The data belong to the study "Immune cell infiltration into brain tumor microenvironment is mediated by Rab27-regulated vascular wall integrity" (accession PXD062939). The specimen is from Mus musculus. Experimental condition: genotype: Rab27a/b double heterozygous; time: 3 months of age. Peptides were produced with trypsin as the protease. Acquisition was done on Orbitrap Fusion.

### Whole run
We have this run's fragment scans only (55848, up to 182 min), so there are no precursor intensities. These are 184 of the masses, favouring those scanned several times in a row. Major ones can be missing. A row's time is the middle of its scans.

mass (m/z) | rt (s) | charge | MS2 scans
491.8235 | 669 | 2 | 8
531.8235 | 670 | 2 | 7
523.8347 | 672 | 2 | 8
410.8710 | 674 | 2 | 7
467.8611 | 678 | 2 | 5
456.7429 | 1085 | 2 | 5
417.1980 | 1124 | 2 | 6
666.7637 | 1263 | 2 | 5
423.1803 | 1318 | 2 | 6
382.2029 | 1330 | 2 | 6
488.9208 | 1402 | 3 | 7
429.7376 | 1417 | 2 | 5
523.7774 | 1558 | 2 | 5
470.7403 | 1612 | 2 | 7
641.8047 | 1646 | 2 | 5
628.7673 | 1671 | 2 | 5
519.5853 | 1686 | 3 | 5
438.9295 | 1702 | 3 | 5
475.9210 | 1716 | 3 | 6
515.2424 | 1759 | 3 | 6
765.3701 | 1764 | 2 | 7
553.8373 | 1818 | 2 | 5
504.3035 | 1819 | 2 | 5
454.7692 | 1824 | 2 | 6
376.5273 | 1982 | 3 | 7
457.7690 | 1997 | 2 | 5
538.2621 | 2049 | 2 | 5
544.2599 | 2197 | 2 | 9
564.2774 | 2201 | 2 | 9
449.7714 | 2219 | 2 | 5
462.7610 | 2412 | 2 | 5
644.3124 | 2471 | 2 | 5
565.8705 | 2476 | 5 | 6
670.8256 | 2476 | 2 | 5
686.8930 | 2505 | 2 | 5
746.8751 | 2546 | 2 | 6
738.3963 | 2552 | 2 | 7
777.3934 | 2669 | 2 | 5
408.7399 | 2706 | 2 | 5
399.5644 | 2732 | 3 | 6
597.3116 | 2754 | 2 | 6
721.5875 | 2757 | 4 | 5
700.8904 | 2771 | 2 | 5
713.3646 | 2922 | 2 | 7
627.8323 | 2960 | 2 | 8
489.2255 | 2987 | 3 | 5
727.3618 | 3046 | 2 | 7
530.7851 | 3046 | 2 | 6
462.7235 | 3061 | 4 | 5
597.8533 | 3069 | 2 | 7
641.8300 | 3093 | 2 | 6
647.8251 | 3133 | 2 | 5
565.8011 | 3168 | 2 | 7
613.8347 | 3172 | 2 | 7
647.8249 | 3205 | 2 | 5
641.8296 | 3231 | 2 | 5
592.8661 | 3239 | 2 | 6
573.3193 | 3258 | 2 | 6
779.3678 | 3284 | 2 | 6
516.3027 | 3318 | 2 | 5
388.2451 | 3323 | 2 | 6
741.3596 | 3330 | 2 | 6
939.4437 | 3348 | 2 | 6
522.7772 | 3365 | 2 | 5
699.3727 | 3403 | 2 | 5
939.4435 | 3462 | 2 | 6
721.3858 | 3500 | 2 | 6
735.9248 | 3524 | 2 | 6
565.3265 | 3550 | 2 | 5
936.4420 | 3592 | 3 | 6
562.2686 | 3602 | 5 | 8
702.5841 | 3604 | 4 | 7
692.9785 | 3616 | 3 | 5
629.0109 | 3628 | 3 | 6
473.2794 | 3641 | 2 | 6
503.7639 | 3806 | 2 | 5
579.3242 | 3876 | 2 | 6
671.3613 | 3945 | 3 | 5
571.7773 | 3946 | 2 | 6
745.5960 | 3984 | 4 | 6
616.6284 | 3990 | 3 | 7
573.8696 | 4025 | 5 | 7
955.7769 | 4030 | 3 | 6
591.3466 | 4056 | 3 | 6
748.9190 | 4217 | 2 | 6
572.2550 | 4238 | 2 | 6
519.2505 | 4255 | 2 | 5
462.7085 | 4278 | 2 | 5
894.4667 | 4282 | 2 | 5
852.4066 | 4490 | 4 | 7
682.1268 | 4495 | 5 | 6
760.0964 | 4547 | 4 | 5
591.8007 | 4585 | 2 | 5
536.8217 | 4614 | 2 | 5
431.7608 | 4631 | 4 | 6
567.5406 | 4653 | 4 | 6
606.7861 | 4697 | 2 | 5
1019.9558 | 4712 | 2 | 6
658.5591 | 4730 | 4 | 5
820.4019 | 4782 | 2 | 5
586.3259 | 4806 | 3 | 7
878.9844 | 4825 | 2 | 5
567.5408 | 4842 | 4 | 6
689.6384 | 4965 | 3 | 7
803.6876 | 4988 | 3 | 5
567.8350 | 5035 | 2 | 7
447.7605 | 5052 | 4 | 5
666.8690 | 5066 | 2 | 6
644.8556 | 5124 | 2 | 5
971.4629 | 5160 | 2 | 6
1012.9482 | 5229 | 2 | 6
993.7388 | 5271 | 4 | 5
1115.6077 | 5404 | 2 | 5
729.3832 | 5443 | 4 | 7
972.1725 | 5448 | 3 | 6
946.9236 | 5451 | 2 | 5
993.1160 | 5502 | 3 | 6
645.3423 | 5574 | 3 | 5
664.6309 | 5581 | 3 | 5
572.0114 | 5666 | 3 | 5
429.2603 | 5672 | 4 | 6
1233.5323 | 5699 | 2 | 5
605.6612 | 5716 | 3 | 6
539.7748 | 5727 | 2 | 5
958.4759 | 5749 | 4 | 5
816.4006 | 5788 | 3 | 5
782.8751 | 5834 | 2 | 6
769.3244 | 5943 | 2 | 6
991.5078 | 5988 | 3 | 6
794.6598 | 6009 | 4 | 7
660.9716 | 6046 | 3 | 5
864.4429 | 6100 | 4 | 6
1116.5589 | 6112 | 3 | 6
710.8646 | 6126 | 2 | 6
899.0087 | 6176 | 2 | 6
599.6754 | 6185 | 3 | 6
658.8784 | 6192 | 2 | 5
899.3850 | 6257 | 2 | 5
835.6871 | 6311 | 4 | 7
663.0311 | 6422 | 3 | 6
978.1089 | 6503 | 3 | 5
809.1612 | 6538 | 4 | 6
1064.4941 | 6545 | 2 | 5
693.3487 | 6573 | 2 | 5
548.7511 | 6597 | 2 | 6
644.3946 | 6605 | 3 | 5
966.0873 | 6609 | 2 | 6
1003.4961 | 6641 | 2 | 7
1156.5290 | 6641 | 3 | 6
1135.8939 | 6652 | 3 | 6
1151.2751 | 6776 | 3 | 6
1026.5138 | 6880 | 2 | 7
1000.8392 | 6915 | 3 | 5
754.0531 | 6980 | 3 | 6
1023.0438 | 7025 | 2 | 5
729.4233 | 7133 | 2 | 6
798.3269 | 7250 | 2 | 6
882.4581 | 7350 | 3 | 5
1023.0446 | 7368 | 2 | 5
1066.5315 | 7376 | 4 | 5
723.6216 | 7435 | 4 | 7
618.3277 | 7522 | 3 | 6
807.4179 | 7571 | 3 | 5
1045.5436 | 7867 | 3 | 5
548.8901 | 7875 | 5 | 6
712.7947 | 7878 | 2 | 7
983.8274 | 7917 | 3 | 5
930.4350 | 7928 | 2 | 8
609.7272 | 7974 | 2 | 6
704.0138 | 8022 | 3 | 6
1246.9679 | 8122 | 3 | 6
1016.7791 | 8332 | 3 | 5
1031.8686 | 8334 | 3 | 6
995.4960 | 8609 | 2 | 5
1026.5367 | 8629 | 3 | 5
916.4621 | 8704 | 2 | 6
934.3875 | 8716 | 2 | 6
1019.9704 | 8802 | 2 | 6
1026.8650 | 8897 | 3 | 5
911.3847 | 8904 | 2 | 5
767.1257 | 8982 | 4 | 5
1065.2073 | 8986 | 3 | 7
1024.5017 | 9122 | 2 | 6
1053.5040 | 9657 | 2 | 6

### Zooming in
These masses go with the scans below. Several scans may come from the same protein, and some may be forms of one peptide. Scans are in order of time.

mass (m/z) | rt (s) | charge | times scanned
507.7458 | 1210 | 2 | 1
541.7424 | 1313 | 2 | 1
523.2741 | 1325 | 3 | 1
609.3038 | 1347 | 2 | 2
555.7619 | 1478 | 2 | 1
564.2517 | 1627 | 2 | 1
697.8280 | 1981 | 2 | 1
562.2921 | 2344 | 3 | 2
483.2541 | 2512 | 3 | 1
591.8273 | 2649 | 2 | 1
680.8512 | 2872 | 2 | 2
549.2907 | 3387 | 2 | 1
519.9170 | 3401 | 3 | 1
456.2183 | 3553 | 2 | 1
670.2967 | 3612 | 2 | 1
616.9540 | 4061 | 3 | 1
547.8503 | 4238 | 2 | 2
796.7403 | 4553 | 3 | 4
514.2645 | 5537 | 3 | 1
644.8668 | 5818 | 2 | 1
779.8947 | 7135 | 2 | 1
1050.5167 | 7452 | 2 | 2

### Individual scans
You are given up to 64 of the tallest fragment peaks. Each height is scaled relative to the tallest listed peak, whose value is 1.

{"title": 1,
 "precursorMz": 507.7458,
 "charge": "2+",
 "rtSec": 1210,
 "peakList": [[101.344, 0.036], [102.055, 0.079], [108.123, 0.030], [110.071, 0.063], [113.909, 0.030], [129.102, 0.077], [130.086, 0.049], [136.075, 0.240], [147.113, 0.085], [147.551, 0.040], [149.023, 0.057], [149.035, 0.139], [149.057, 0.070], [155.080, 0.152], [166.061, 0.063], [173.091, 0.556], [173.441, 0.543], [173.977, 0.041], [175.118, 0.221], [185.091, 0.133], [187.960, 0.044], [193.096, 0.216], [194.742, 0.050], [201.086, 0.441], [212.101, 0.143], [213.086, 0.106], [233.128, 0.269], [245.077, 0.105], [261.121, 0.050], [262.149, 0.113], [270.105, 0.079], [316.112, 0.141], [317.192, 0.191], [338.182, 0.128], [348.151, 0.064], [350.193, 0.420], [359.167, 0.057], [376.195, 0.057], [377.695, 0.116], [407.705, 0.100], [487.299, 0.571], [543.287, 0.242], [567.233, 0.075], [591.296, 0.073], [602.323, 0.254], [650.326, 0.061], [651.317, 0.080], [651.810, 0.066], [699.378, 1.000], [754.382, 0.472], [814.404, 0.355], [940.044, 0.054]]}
Fragment ions:
y7	699.38
y5	487.30
a2	173.09
b2	201.09
y7++	350.19
y8	814.40
y6	602.32
y1	175.12
y3	317.19
b3	316.11
int DP-CO	185.09
int DP	213.09
int ED	245.08
y8++	407.71
immonium E	102.06
ID: AEDPDGLAAR
ID confidence: 0.99
Protein: KN motif and ankyrin repeat domain-containing protein 3 (Kank3, Q9Z1P7)

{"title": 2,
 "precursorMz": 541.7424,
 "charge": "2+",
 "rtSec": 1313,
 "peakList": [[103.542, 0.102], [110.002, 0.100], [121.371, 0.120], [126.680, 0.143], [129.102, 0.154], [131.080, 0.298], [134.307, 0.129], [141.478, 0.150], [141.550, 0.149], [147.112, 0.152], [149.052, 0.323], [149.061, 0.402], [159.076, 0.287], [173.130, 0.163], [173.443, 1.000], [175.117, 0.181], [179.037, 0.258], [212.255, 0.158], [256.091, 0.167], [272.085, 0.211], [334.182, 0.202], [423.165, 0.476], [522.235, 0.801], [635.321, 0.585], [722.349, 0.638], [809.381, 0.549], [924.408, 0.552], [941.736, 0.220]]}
Fragment ions:
y4	522.24
y6	722.35
y5	635.32
y8	924.41
y7	809.38
y3	423.17
a2	131.08
b2	159.08
y1	175.12
b3-H2O	256.09
ID: ASDSSLVC[+58.0055]SR
ID confidence: 0.90
Protein: EGF domain-specific O-linked N-acetylglucosamine transferase (Eogt, Q8BYW9)

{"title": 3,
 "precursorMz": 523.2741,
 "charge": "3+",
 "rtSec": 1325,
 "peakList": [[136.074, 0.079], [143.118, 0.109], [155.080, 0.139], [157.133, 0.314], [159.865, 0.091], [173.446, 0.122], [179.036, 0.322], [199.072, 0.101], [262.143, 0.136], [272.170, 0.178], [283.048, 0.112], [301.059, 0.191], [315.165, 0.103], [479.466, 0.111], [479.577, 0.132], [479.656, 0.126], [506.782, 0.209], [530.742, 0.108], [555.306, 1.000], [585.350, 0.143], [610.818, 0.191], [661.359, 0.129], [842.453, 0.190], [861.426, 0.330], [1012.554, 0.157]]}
Fragment ions:
y10++	555.31
y9++	506.78
y11-H2O++	610.82
y7	842.45
y2	272.17
y9	1012.55
y5	585.35
int PG	155.08
b2-H2O	199.07
ID: ESLEPGLEQGQKPR
ID confidence: 0.90
Protein: Vascular endothelial growth factor receptor 1 (Flt1, P35969)

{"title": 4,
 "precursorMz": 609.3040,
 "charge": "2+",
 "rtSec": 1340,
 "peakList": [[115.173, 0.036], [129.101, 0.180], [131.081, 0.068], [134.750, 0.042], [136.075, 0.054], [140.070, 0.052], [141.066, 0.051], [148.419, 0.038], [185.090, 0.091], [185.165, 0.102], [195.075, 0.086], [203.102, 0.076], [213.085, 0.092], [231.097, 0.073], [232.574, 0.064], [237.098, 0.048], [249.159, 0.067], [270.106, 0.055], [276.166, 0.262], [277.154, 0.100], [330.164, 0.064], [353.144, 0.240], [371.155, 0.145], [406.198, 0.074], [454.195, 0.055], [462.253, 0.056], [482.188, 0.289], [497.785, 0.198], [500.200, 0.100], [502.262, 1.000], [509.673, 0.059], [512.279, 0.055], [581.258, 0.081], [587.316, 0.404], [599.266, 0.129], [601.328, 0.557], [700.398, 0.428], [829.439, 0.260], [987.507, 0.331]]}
Fragment ions:
y4	502.26
y5	601.33
y6	700.40
y9	987.51
y2	276.17
y7	829.44
b4-H2O	371.16
b6-H2O	599.27
b5-H2O	500.20
b2-H2O	213.09
a2	203.10
b2	231.10
int TEV	330.16
b3-H2O	270.11
ID: ETGTEVVPETR
ID confidence: 0.99
Protein: KN motif and ankyrin repeat domain-containing protein 3 (Kank3, Q9Z1P7)

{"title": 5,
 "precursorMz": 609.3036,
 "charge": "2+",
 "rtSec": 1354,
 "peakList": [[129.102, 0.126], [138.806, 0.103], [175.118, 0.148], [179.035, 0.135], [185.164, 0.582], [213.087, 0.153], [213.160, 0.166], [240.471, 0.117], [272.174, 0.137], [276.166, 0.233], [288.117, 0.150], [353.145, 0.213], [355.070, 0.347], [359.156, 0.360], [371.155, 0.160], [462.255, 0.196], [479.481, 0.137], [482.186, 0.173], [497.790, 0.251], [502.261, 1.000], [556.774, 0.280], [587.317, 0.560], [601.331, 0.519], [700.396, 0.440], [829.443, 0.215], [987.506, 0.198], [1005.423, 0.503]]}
Same precursor as scan 4 and at about the same time. Shared peaks include that scan's y2, y4, y5, y6, y7 and y9.
Fragment ions:
y4	502.26
y5	601.33
y6	700.40
y2	276.17
y7	829.44
y9	987.51
b4-H2O	371.16
b2-H2O	213.09
b3	288.12
y1	175.12
ID: ETGTEVVPETR
ID confidence: 0.99
Protein: KN motif and ankyrin repeat domain-containing protein 3 (Kank3, Q9Z1P7)

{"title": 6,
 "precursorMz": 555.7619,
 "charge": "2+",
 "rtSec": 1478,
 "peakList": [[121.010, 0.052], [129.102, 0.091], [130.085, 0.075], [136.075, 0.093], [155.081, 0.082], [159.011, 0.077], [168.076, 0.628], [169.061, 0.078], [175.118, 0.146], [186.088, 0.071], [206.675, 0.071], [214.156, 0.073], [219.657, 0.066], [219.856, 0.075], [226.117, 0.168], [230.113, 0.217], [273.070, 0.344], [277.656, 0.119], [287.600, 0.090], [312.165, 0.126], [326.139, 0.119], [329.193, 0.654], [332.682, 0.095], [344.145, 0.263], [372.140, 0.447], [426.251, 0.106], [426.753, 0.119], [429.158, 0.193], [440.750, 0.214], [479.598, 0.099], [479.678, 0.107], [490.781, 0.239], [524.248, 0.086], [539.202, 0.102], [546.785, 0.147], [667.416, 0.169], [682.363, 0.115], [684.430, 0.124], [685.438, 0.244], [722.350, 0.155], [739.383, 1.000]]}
Fragment ions:
y7	739.38
y3	329.19
b3	372.14
b2	273.07
a3	344.15
b4	429.16
int QP	226.12
y7-NH3	722.35
y1	175.12
y3-NH3	312.17
y5++	277.66
y6	682.36
int PG	155.08
int GQ	186.09
ID: (+27.99)-EDVGQPQPGR
ID confidence: 0.90
Protein: Transgelin-2 (Tagln2, Q9WVA4)

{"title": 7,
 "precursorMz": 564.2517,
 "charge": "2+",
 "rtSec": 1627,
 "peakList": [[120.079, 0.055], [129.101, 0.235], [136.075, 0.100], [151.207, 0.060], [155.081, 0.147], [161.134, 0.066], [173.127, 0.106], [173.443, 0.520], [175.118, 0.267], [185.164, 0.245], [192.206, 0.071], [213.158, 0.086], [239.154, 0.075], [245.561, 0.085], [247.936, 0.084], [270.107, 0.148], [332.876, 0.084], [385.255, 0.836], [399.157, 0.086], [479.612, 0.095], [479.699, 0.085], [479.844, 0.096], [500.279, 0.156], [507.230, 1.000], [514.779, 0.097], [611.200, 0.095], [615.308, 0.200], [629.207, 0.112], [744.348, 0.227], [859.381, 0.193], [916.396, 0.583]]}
Fragment ions:
y9++	507.23
y3	385.26
y8	916.40
y1	175.12
y6	744.35
y5	615.31
y7	859.38
y4	500.28
int PGD	270.11
int GP	155.08
int PGDEDD	629.21
ID: GGPGDEDDPLR
ID confidence: 0.99
Protein: Band 3 anion transport protein (Slc4a1, P04919)

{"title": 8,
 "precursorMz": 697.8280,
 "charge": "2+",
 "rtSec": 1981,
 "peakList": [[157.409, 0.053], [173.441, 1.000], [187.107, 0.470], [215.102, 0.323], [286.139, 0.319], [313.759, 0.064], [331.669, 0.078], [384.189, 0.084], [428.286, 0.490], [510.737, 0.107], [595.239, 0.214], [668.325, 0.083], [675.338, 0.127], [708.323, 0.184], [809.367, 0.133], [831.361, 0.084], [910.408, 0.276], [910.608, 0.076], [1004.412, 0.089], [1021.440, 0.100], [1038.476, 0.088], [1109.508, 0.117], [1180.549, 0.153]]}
Fragment ions:
a2	187.11
b2	215.10
b3	286.14
y8	910.41
y5	595.24
y6	708.32
y11	1180.55
y7	809.37
y10	1109.51
y9-H2O++	510.74
y9-NH3	1021.44
y9	1038.48
ID: DVAAQTTLGC[+58.0055]TEK
ID confidence: 0.90
Protein: KN motif and ankyrin repeat domain-containing protein 3 (Kank3, Q9Z1P7)

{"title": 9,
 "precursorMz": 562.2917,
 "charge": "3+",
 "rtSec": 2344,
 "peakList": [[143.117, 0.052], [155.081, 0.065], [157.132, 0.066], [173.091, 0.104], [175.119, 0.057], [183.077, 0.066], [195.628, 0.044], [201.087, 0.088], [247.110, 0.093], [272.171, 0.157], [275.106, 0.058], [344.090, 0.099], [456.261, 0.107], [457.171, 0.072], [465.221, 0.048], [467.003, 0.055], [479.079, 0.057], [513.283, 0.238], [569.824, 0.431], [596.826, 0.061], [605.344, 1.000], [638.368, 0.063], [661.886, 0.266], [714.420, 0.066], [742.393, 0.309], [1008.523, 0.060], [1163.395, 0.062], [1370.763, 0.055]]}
Fragment ions:
y10++	605.34
y9++	569.82
y12++	742.39
y11++	661.89
y8++	513.28
y2	272.17
y7++	456.26
a2	173.09
b3-H2O	344.09
int C[+58.0055]I-CO	247.11
b2	201.09
b4-H2O	457.17
b2-H2O	183.08
y5-NH3	638.37
y10-NH3++	596.83
y8-NH3	1008.52
int C[+58.0055]I	275.11
y1	175.12
ID: EAC[+58.0055]IALNQQLNRPR picked at isotope +1
ID confidence: 0.90
Protein: KN motif and ankyrin repeat domain-containing protein 3 (Kank3, Q9Z1P7)

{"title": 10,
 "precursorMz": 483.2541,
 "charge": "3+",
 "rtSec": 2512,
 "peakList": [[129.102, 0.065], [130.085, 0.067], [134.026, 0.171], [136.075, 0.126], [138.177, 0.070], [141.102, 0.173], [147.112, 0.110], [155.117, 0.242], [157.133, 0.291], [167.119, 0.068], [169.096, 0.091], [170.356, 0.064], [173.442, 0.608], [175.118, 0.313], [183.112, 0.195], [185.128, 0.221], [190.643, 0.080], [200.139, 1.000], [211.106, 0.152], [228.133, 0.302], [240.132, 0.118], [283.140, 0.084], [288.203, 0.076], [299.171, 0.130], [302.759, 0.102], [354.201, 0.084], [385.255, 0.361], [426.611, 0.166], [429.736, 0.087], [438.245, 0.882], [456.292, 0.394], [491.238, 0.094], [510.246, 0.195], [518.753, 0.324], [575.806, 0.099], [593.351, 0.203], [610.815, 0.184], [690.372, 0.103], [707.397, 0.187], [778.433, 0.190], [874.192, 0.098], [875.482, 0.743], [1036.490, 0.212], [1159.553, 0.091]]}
Fragment ions:
a2	200.14
y8++	438.25
y8	875.48
y4	456.29
y3	385.26
y9++	518.75
y1	175.12
b2	228.13
int LA-CO	157.13
int LA	185.13
y9	1036.49
y5	593.35
y9-NH3++	510.25
y7	778.43
y6	707.40
y11++	610.82
int PA-CO	141.10
b2-NH3	211.11
b3	299.17
y6-NH3	690.37
int PANHA	491.24
int PA	169.10
y8-NH3++	429.74
int PAN	283.14
y6++	354.20
y2	288.20
ID: NLALC[+58.0055]PANHAPLR
ID confidence: 0.90
Protein: Catenin beta-1 (Ctnnb1, Q02248)

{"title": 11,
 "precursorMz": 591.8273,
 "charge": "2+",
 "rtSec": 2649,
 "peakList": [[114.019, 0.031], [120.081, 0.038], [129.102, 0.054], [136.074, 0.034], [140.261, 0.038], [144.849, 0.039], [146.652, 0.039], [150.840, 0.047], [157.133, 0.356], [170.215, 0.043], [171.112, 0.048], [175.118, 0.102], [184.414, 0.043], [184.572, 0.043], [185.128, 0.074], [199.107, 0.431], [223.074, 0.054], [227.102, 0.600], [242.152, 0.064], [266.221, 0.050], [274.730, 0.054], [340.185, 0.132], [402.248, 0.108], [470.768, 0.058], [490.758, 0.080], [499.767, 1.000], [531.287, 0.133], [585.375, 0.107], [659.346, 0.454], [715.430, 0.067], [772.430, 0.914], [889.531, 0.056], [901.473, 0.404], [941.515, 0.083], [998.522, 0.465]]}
Fragment ions:
y8++	499.77
y6	772.43
int PE	227.10
y8	998.52
y5	659.35
int PE-CO	199.11
y7	901.47
a2	157.13
y4	531.29
int LPE	340.19
y3	402.25
y1	175.12
y8-H2O++	490.76
b2	185.13
int LQ	242.15
ID: ALPELQEQVR
ID confidence: 0.99
Protein: KN motif and ankyrin repeat domain-containing protein 3 (Kank3, Q9Z1P7)

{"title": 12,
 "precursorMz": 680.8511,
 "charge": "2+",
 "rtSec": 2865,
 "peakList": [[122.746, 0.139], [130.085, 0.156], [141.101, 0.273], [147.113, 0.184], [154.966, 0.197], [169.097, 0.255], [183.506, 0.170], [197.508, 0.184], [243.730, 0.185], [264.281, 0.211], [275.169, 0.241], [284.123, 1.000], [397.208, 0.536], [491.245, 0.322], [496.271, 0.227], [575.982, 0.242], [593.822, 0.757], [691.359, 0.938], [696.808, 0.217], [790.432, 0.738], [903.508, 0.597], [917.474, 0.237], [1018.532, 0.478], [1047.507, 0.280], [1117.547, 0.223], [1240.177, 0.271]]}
Fragment ions:
int PAD	284.12
y6	691.36
y11++	593.82
y7	790.43
y8	903.51
int PADL	397.21
y9	1018.53
y4	491.25
int PA-CO	141.10
int PA	169.10
y2	275.17
int PADLV	496.27
y1	147.11
y1-NH3	130.09
ID: SSPADLVTVTDQK
ID confidence: 0.99
Protein: Inositol monophosphatase 1 (Impa1, O55023)

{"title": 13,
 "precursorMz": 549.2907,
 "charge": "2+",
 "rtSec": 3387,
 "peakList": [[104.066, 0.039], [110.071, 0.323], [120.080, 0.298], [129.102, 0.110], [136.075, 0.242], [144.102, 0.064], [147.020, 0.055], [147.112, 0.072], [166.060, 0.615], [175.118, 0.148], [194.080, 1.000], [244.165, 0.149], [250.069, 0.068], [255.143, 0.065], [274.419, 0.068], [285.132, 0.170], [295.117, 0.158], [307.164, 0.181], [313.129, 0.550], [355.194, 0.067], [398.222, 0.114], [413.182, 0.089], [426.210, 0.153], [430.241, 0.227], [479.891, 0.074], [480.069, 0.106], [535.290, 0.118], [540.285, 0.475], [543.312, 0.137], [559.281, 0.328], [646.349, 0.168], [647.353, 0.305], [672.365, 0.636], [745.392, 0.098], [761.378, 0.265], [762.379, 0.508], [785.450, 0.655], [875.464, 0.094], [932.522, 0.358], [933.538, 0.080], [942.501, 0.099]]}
Fragment ions:
y7	785.45
y6	672.37
b1	166.06
b2	313.13
prec-H2O++	540.29
y8	932.52
y5	559.28
immonium H	110.07
immonium F	120.08
y4	430.24
a2	285.13
b2-H2O	295.12
b3	426.21
y1	175.12
a3	398.22
y2-NH3	255.14
ID: (+27.99)-HFLIETGPR
ID confidence: 0.90
Protein: Tensin-1 (Tns1, E9Q0S6)

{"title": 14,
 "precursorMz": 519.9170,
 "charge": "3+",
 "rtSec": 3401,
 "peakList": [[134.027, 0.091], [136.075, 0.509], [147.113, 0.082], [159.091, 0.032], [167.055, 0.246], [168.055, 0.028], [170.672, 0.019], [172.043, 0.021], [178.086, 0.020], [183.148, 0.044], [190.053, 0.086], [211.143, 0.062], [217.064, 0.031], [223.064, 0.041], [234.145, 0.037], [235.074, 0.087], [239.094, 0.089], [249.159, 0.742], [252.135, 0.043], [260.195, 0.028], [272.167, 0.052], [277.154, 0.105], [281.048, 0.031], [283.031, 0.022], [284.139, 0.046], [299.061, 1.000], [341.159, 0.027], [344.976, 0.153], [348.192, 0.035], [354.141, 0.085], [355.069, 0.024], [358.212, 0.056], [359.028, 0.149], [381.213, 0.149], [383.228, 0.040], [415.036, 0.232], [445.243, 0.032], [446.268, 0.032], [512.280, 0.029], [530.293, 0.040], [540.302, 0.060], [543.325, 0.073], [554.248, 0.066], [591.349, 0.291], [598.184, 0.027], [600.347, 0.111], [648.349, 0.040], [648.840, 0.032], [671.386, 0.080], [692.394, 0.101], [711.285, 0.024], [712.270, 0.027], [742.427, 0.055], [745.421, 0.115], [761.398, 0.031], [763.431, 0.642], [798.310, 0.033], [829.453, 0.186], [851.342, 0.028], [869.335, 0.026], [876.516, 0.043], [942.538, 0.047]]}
Fragment ions:
y8	829.45
y5	600.35
a1	134.03
a2	235.07
y1	147.11
y6	671.39
y4	543.33
y10++	540.30
y7	742.43
y4++	272.17
y9	942.54
b7-H2O	798.31
immonium W	159.09
y2	260.20
b5-H2O	598.18
b8-H2O	869.34
b6-H2O	711.29
ID: C[+58.0055]TTDHISAAGPWLK
ID confidence: 0.90
Protein: Aconitate hydratase, mitochondrial (Aco2, Q99KI0)

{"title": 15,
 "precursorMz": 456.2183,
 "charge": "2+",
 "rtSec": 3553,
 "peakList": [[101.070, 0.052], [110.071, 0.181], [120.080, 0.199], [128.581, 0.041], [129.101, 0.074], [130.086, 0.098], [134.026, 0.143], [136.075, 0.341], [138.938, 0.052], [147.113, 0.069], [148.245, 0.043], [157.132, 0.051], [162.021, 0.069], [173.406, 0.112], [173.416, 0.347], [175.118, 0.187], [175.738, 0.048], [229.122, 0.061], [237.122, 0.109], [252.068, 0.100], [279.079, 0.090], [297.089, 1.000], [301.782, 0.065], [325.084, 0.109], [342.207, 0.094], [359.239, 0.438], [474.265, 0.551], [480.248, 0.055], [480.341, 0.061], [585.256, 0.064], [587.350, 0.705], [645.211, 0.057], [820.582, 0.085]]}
Fragment ions:
a2	297.09
y5	587.35
y4	474.27
y3	359.24
immonium Y	136.08
y1	175.12
a1	134.03
b2	325.08
y4-NH3++	229.12
ID: C[+58.0055]YLDLAR
ID confidence: 0.90
Protein: EGF domain-specific O-linked N-acetylglucosamine transferase (Eogt, Q8BYW9)

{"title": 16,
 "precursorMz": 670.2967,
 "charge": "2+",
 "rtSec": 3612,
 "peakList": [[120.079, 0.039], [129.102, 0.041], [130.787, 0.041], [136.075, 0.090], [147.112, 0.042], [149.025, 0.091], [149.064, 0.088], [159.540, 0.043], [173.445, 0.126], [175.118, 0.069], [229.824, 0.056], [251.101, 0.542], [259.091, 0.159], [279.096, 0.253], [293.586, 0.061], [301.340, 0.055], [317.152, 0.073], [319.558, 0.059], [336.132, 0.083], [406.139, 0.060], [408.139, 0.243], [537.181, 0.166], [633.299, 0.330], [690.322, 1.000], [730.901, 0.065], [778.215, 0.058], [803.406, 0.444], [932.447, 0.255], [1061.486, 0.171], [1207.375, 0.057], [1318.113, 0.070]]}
Fragment ions:
y6	690.32
a2	251.10
y7	803.41
y5	633.30
y8	932.45
b2	279.10
b3	408.14
y9	1061.49
b4	537.18
int EE	259.09
immonium Y	136.08
y2	336.13
y5++	317.15
y1	175.12
ID: DYEEIGPSIC[+58.0055]R
ID confidence: 0.90
Protein: Actin-related protein 3 (Actr3, Q99JY9)

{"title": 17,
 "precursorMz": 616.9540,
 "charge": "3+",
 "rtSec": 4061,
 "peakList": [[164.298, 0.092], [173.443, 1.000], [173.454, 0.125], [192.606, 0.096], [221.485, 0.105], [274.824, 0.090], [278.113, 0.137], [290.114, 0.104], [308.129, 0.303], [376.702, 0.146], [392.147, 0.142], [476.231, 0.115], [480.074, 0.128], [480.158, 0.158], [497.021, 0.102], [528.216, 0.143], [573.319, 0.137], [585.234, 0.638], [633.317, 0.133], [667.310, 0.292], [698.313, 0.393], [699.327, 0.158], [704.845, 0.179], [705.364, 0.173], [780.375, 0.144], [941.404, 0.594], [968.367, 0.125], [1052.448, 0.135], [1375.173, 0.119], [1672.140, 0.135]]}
Fragment ions:
y5	585.23
y9	941.40
y6	698.31
y2	308.13
b5	667.31
y4	528.22
int EDF	392.15
int GGY	278.11
y10-NH3	1052.45
ID: FKEDFLQGGEIGGYC[+58.0055]K
ID confidence: 0.90
Protein: EGF domain-specific O-linked N-acetylglucosamine transferase (Eogt, Q8BYW9)

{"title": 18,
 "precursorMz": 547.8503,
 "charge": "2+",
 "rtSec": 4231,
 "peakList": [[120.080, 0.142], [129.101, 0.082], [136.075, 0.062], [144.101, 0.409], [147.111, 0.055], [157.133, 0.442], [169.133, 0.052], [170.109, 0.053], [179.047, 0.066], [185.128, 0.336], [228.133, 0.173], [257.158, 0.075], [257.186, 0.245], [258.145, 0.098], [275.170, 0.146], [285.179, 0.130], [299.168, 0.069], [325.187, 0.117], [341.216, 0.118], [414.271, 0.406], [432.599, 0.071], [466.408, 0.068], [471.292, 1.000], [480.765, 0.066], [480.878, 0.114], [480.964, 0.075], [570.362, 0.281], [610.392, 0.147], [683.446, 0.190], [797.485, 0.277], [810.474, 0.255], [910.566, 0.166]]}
Fragment ions:
y4	471.29
a2	157.13
b2	185.13
y5	570.36
y7	797.49
y6	683.45
int LN	228.13
y8	910.57
y2	275.17
int LLN	341.22
int PVQ	325.19
y2-NH3	258.15
y1-H2O	129.10
y2-H2O	257.16
y1	147.11
ID: ALLNLVPVQK
ID confidence: 0.99
Protein: Band 3 anion transport protein (Slc4a1, P04919)

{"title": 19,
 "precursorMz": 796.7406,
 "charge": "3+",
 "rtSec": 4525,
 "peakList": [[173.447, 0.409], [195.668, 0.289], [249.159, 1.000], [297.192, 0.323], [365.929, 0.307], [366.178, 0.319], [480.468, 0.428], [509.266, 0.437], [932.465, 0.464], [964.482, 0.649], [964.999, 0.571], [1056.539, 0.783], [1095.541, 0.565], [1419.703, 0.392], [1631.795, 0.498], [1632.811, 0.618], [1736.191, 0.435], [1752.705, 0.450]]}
Fragment ions:
a2	249.16
y20++	1056.54
y18++	964.48
y15 13C	1632.81
y10	1095.54
y15	1631.80
y9	932.47
y13	1419.70
int PAK	297.19
ID: YLPSPAKPDPNLYNTLDLN(+0.98)GGK
ID confidence: 0.65
Lower-ranked matches: YLPSPAKPDPNLYN(+0.98)TLDLNGGK (prob. 0.20)
The doubt is over which residue is modified.
Protein: Band 3 anion transport protein (Slc4a1, P04919)

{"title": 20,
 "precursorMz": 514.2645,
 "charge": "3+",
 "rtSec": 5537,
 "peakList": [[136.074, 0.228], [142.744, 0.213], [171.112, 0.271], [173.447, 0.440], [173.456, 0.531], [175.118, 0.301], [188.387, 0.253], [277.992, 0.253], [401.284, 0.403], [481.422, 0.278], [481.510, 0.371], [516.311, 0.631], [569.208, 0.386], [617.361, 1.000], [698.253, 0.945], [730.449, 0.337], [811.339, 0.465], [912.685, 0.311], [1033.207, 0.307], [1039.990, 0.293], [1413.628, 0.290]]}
Fragment ions:
y5	617.36
b6	698.25
y4	516.31
b7	811.34
y3	401.28
b5	569.21
y6	730.45
y1	175.12
ID: C[+58.0055]QHAAEIITDLLR
ID confidence: 0.90
Protein: Far upstream element-binding protein 1 (Fubp1, Q91WJ8)

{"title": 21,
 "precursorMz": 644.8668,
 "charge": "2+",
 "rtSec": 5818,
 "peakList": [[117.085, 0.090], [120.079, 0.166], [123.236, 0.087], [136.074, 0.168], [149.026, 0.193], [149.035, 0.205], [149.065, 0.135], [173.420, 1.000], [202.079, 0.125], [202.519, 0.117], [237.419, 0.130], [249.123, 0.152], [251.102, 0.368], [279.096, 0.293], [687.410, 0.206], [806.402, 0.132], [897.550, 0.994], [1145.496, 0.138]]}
Fragment ions:
y8	897.55
a2	251.10
b2	279.10
y6	687.41
immonium Y	136.07
ID: DYIPLNAILTR
ID confidence: 0.90
Protein: Vascular endothelial growth factor receptor 1 (Flt1, P35969)

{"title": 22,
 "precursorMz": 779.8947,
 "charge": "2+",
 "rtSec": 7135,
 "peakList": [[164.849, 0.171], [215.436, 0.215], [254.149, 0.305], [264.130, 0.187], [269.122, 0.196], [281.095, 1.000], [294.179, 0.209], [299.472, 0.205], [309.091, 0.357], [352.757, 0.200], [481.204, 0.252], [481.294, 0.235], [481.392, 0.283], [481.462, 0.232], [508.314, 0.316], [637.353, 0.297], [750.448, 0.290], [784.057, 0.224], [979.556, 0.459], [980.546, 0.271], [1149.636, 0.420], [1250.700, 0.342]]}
Fragment ions:
a2	281.10
y8	979.56
y10	1149.64
b2	309.09
y11	1250.70
y4	508.31
y5	637.35
y6	750.45
y2	294.18
ID: FC[+58.0055]TGLTQIETLFK
ID confidence: 0.90
Protein: Creatine kinase B-type (Ckb, Q04447)

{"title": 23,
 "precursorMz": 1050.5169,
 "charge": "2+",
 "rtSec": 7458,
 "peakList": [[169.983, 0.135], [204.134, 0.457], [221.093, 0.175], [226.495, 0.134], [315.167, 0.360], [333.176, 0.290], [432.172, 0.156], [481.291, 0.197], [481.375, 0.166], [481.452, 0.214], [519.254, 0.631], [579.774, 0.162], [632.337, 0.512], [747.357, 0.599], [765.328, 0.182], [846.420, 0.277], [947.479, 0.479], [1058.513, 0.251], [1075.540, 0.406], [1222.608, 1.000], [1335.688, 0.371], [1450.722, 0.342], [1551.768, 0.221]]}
Fragment ions:
y10	1222.61
y4	519.25
y6	747.36
y5	632.34
y8	947.48
y2	204.13
y9	1075.54
y11	1335.69
y3-H2O	315.17
y12	1450.72
y3	333.18
y9-NH3	1058.51
y13	1551.77
b2	221.09
int NTTD	432.17
ID: YGINTTDIFQTVDLWEGK
ID confidence: 0.99
Protein: Transgelin-2 (Tagln2, Q9WVA4)

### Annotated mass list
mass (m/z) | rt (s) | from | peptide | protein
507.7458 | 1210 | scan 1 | AEDPDGLAAR | Kank3
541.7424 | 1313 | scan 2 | ASDSSLVC[+58.0055]SR | Eogt
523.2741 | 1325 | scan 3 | ESLEPGLEQGQKPR | Flt1
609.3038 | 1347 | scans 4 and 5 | ETGTEVVPETR | Kank3
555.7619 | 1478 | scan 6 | (+27.99)-EDVGQPQPGR | Tagln2
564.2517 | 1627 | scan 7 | GGPGDEDDPLR | Slc4a1
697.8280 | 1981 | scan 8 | DVAAQTTLGC[+58.0055]TEK | Kank3
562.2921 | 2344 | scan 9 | EAC[+58.0055]IALNQQLNRPR picked at isotope +1 | Kank3
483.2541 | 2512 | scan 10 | NLALC[+58.0055]PANHAPLR | Ctnnb1
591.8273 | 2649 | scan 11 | ALPELQEQVR | Kank3
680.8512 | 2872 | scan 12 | SSPADLVTVTDQK | Impa1
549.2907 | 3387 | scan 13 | (+27.99)-HFLIETGPR | Tns1
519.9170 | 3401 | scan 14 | C[+58.0055]TTDHISAAGPWLK | Aco2
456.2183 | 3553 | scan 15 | C[+58.0055]YLDLAR | Eogt
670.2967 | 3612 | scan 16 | DYEEIGPSIC[+58.0055]R | Actr3
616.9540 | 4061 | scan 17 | FKEDFLQGGEIGGYC[+58.0055]K | Eogt
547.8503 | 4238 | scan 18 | ALLNLVPVQK | Slc4a1
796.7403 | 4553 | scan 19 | YLPSPAKPDPNLYNTLDLN(+0.98)GGK (site uncertain) | Slc4a1
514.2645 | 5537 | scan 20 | C[+58.0055]QHAAEIITDLLR | Fubp1
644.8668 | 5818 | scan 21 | DYIPLNAILTR | Flt1
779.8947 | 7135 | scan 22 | FC[+58.0055]TGLTQIETLFK | Ckb
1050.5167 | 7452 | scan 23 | YGINTTDIFQTVDLWEGK | Tagln2

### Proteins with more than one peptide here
- Scans 1, 4, 5, 8, 9 and 11: 5 peptides of KN motif and ankyrin repeat domain-containing protein 3 (Kank3, Q9Z1P7). These scans cover residues 205-214, 268-277, 301-311, 393-405 and 537-550 of its 791 residues.
- Scans 2, 15 and 17: 3 peptides of EGF domain-specific O-linked N-acetylglucosamine transferase (Eogt, Q8BYW9). These scans cover residues 140-149, 173-188 and 453-459 of its 527 residues.
- Scans 3 and 21: 2 peptides of Vascular endothelial growth factor receptor 1 (Flt1, P35969). These scans cover residues 944-957 and 1168-1178 of its 1333 residues.
- Scans 6 and 23: 2 peptides of Transgelin-2 (Tagln2, Q9WVA4). These scans cover residues 40-49 and 103-120 of its 199 residues.
- Scans 7, 18 and 19: 3 peptides of Band 3 anion transport protein (Slc4a1, P04919). These scans cover residues 344-353 and 360-392 of its 929 residues.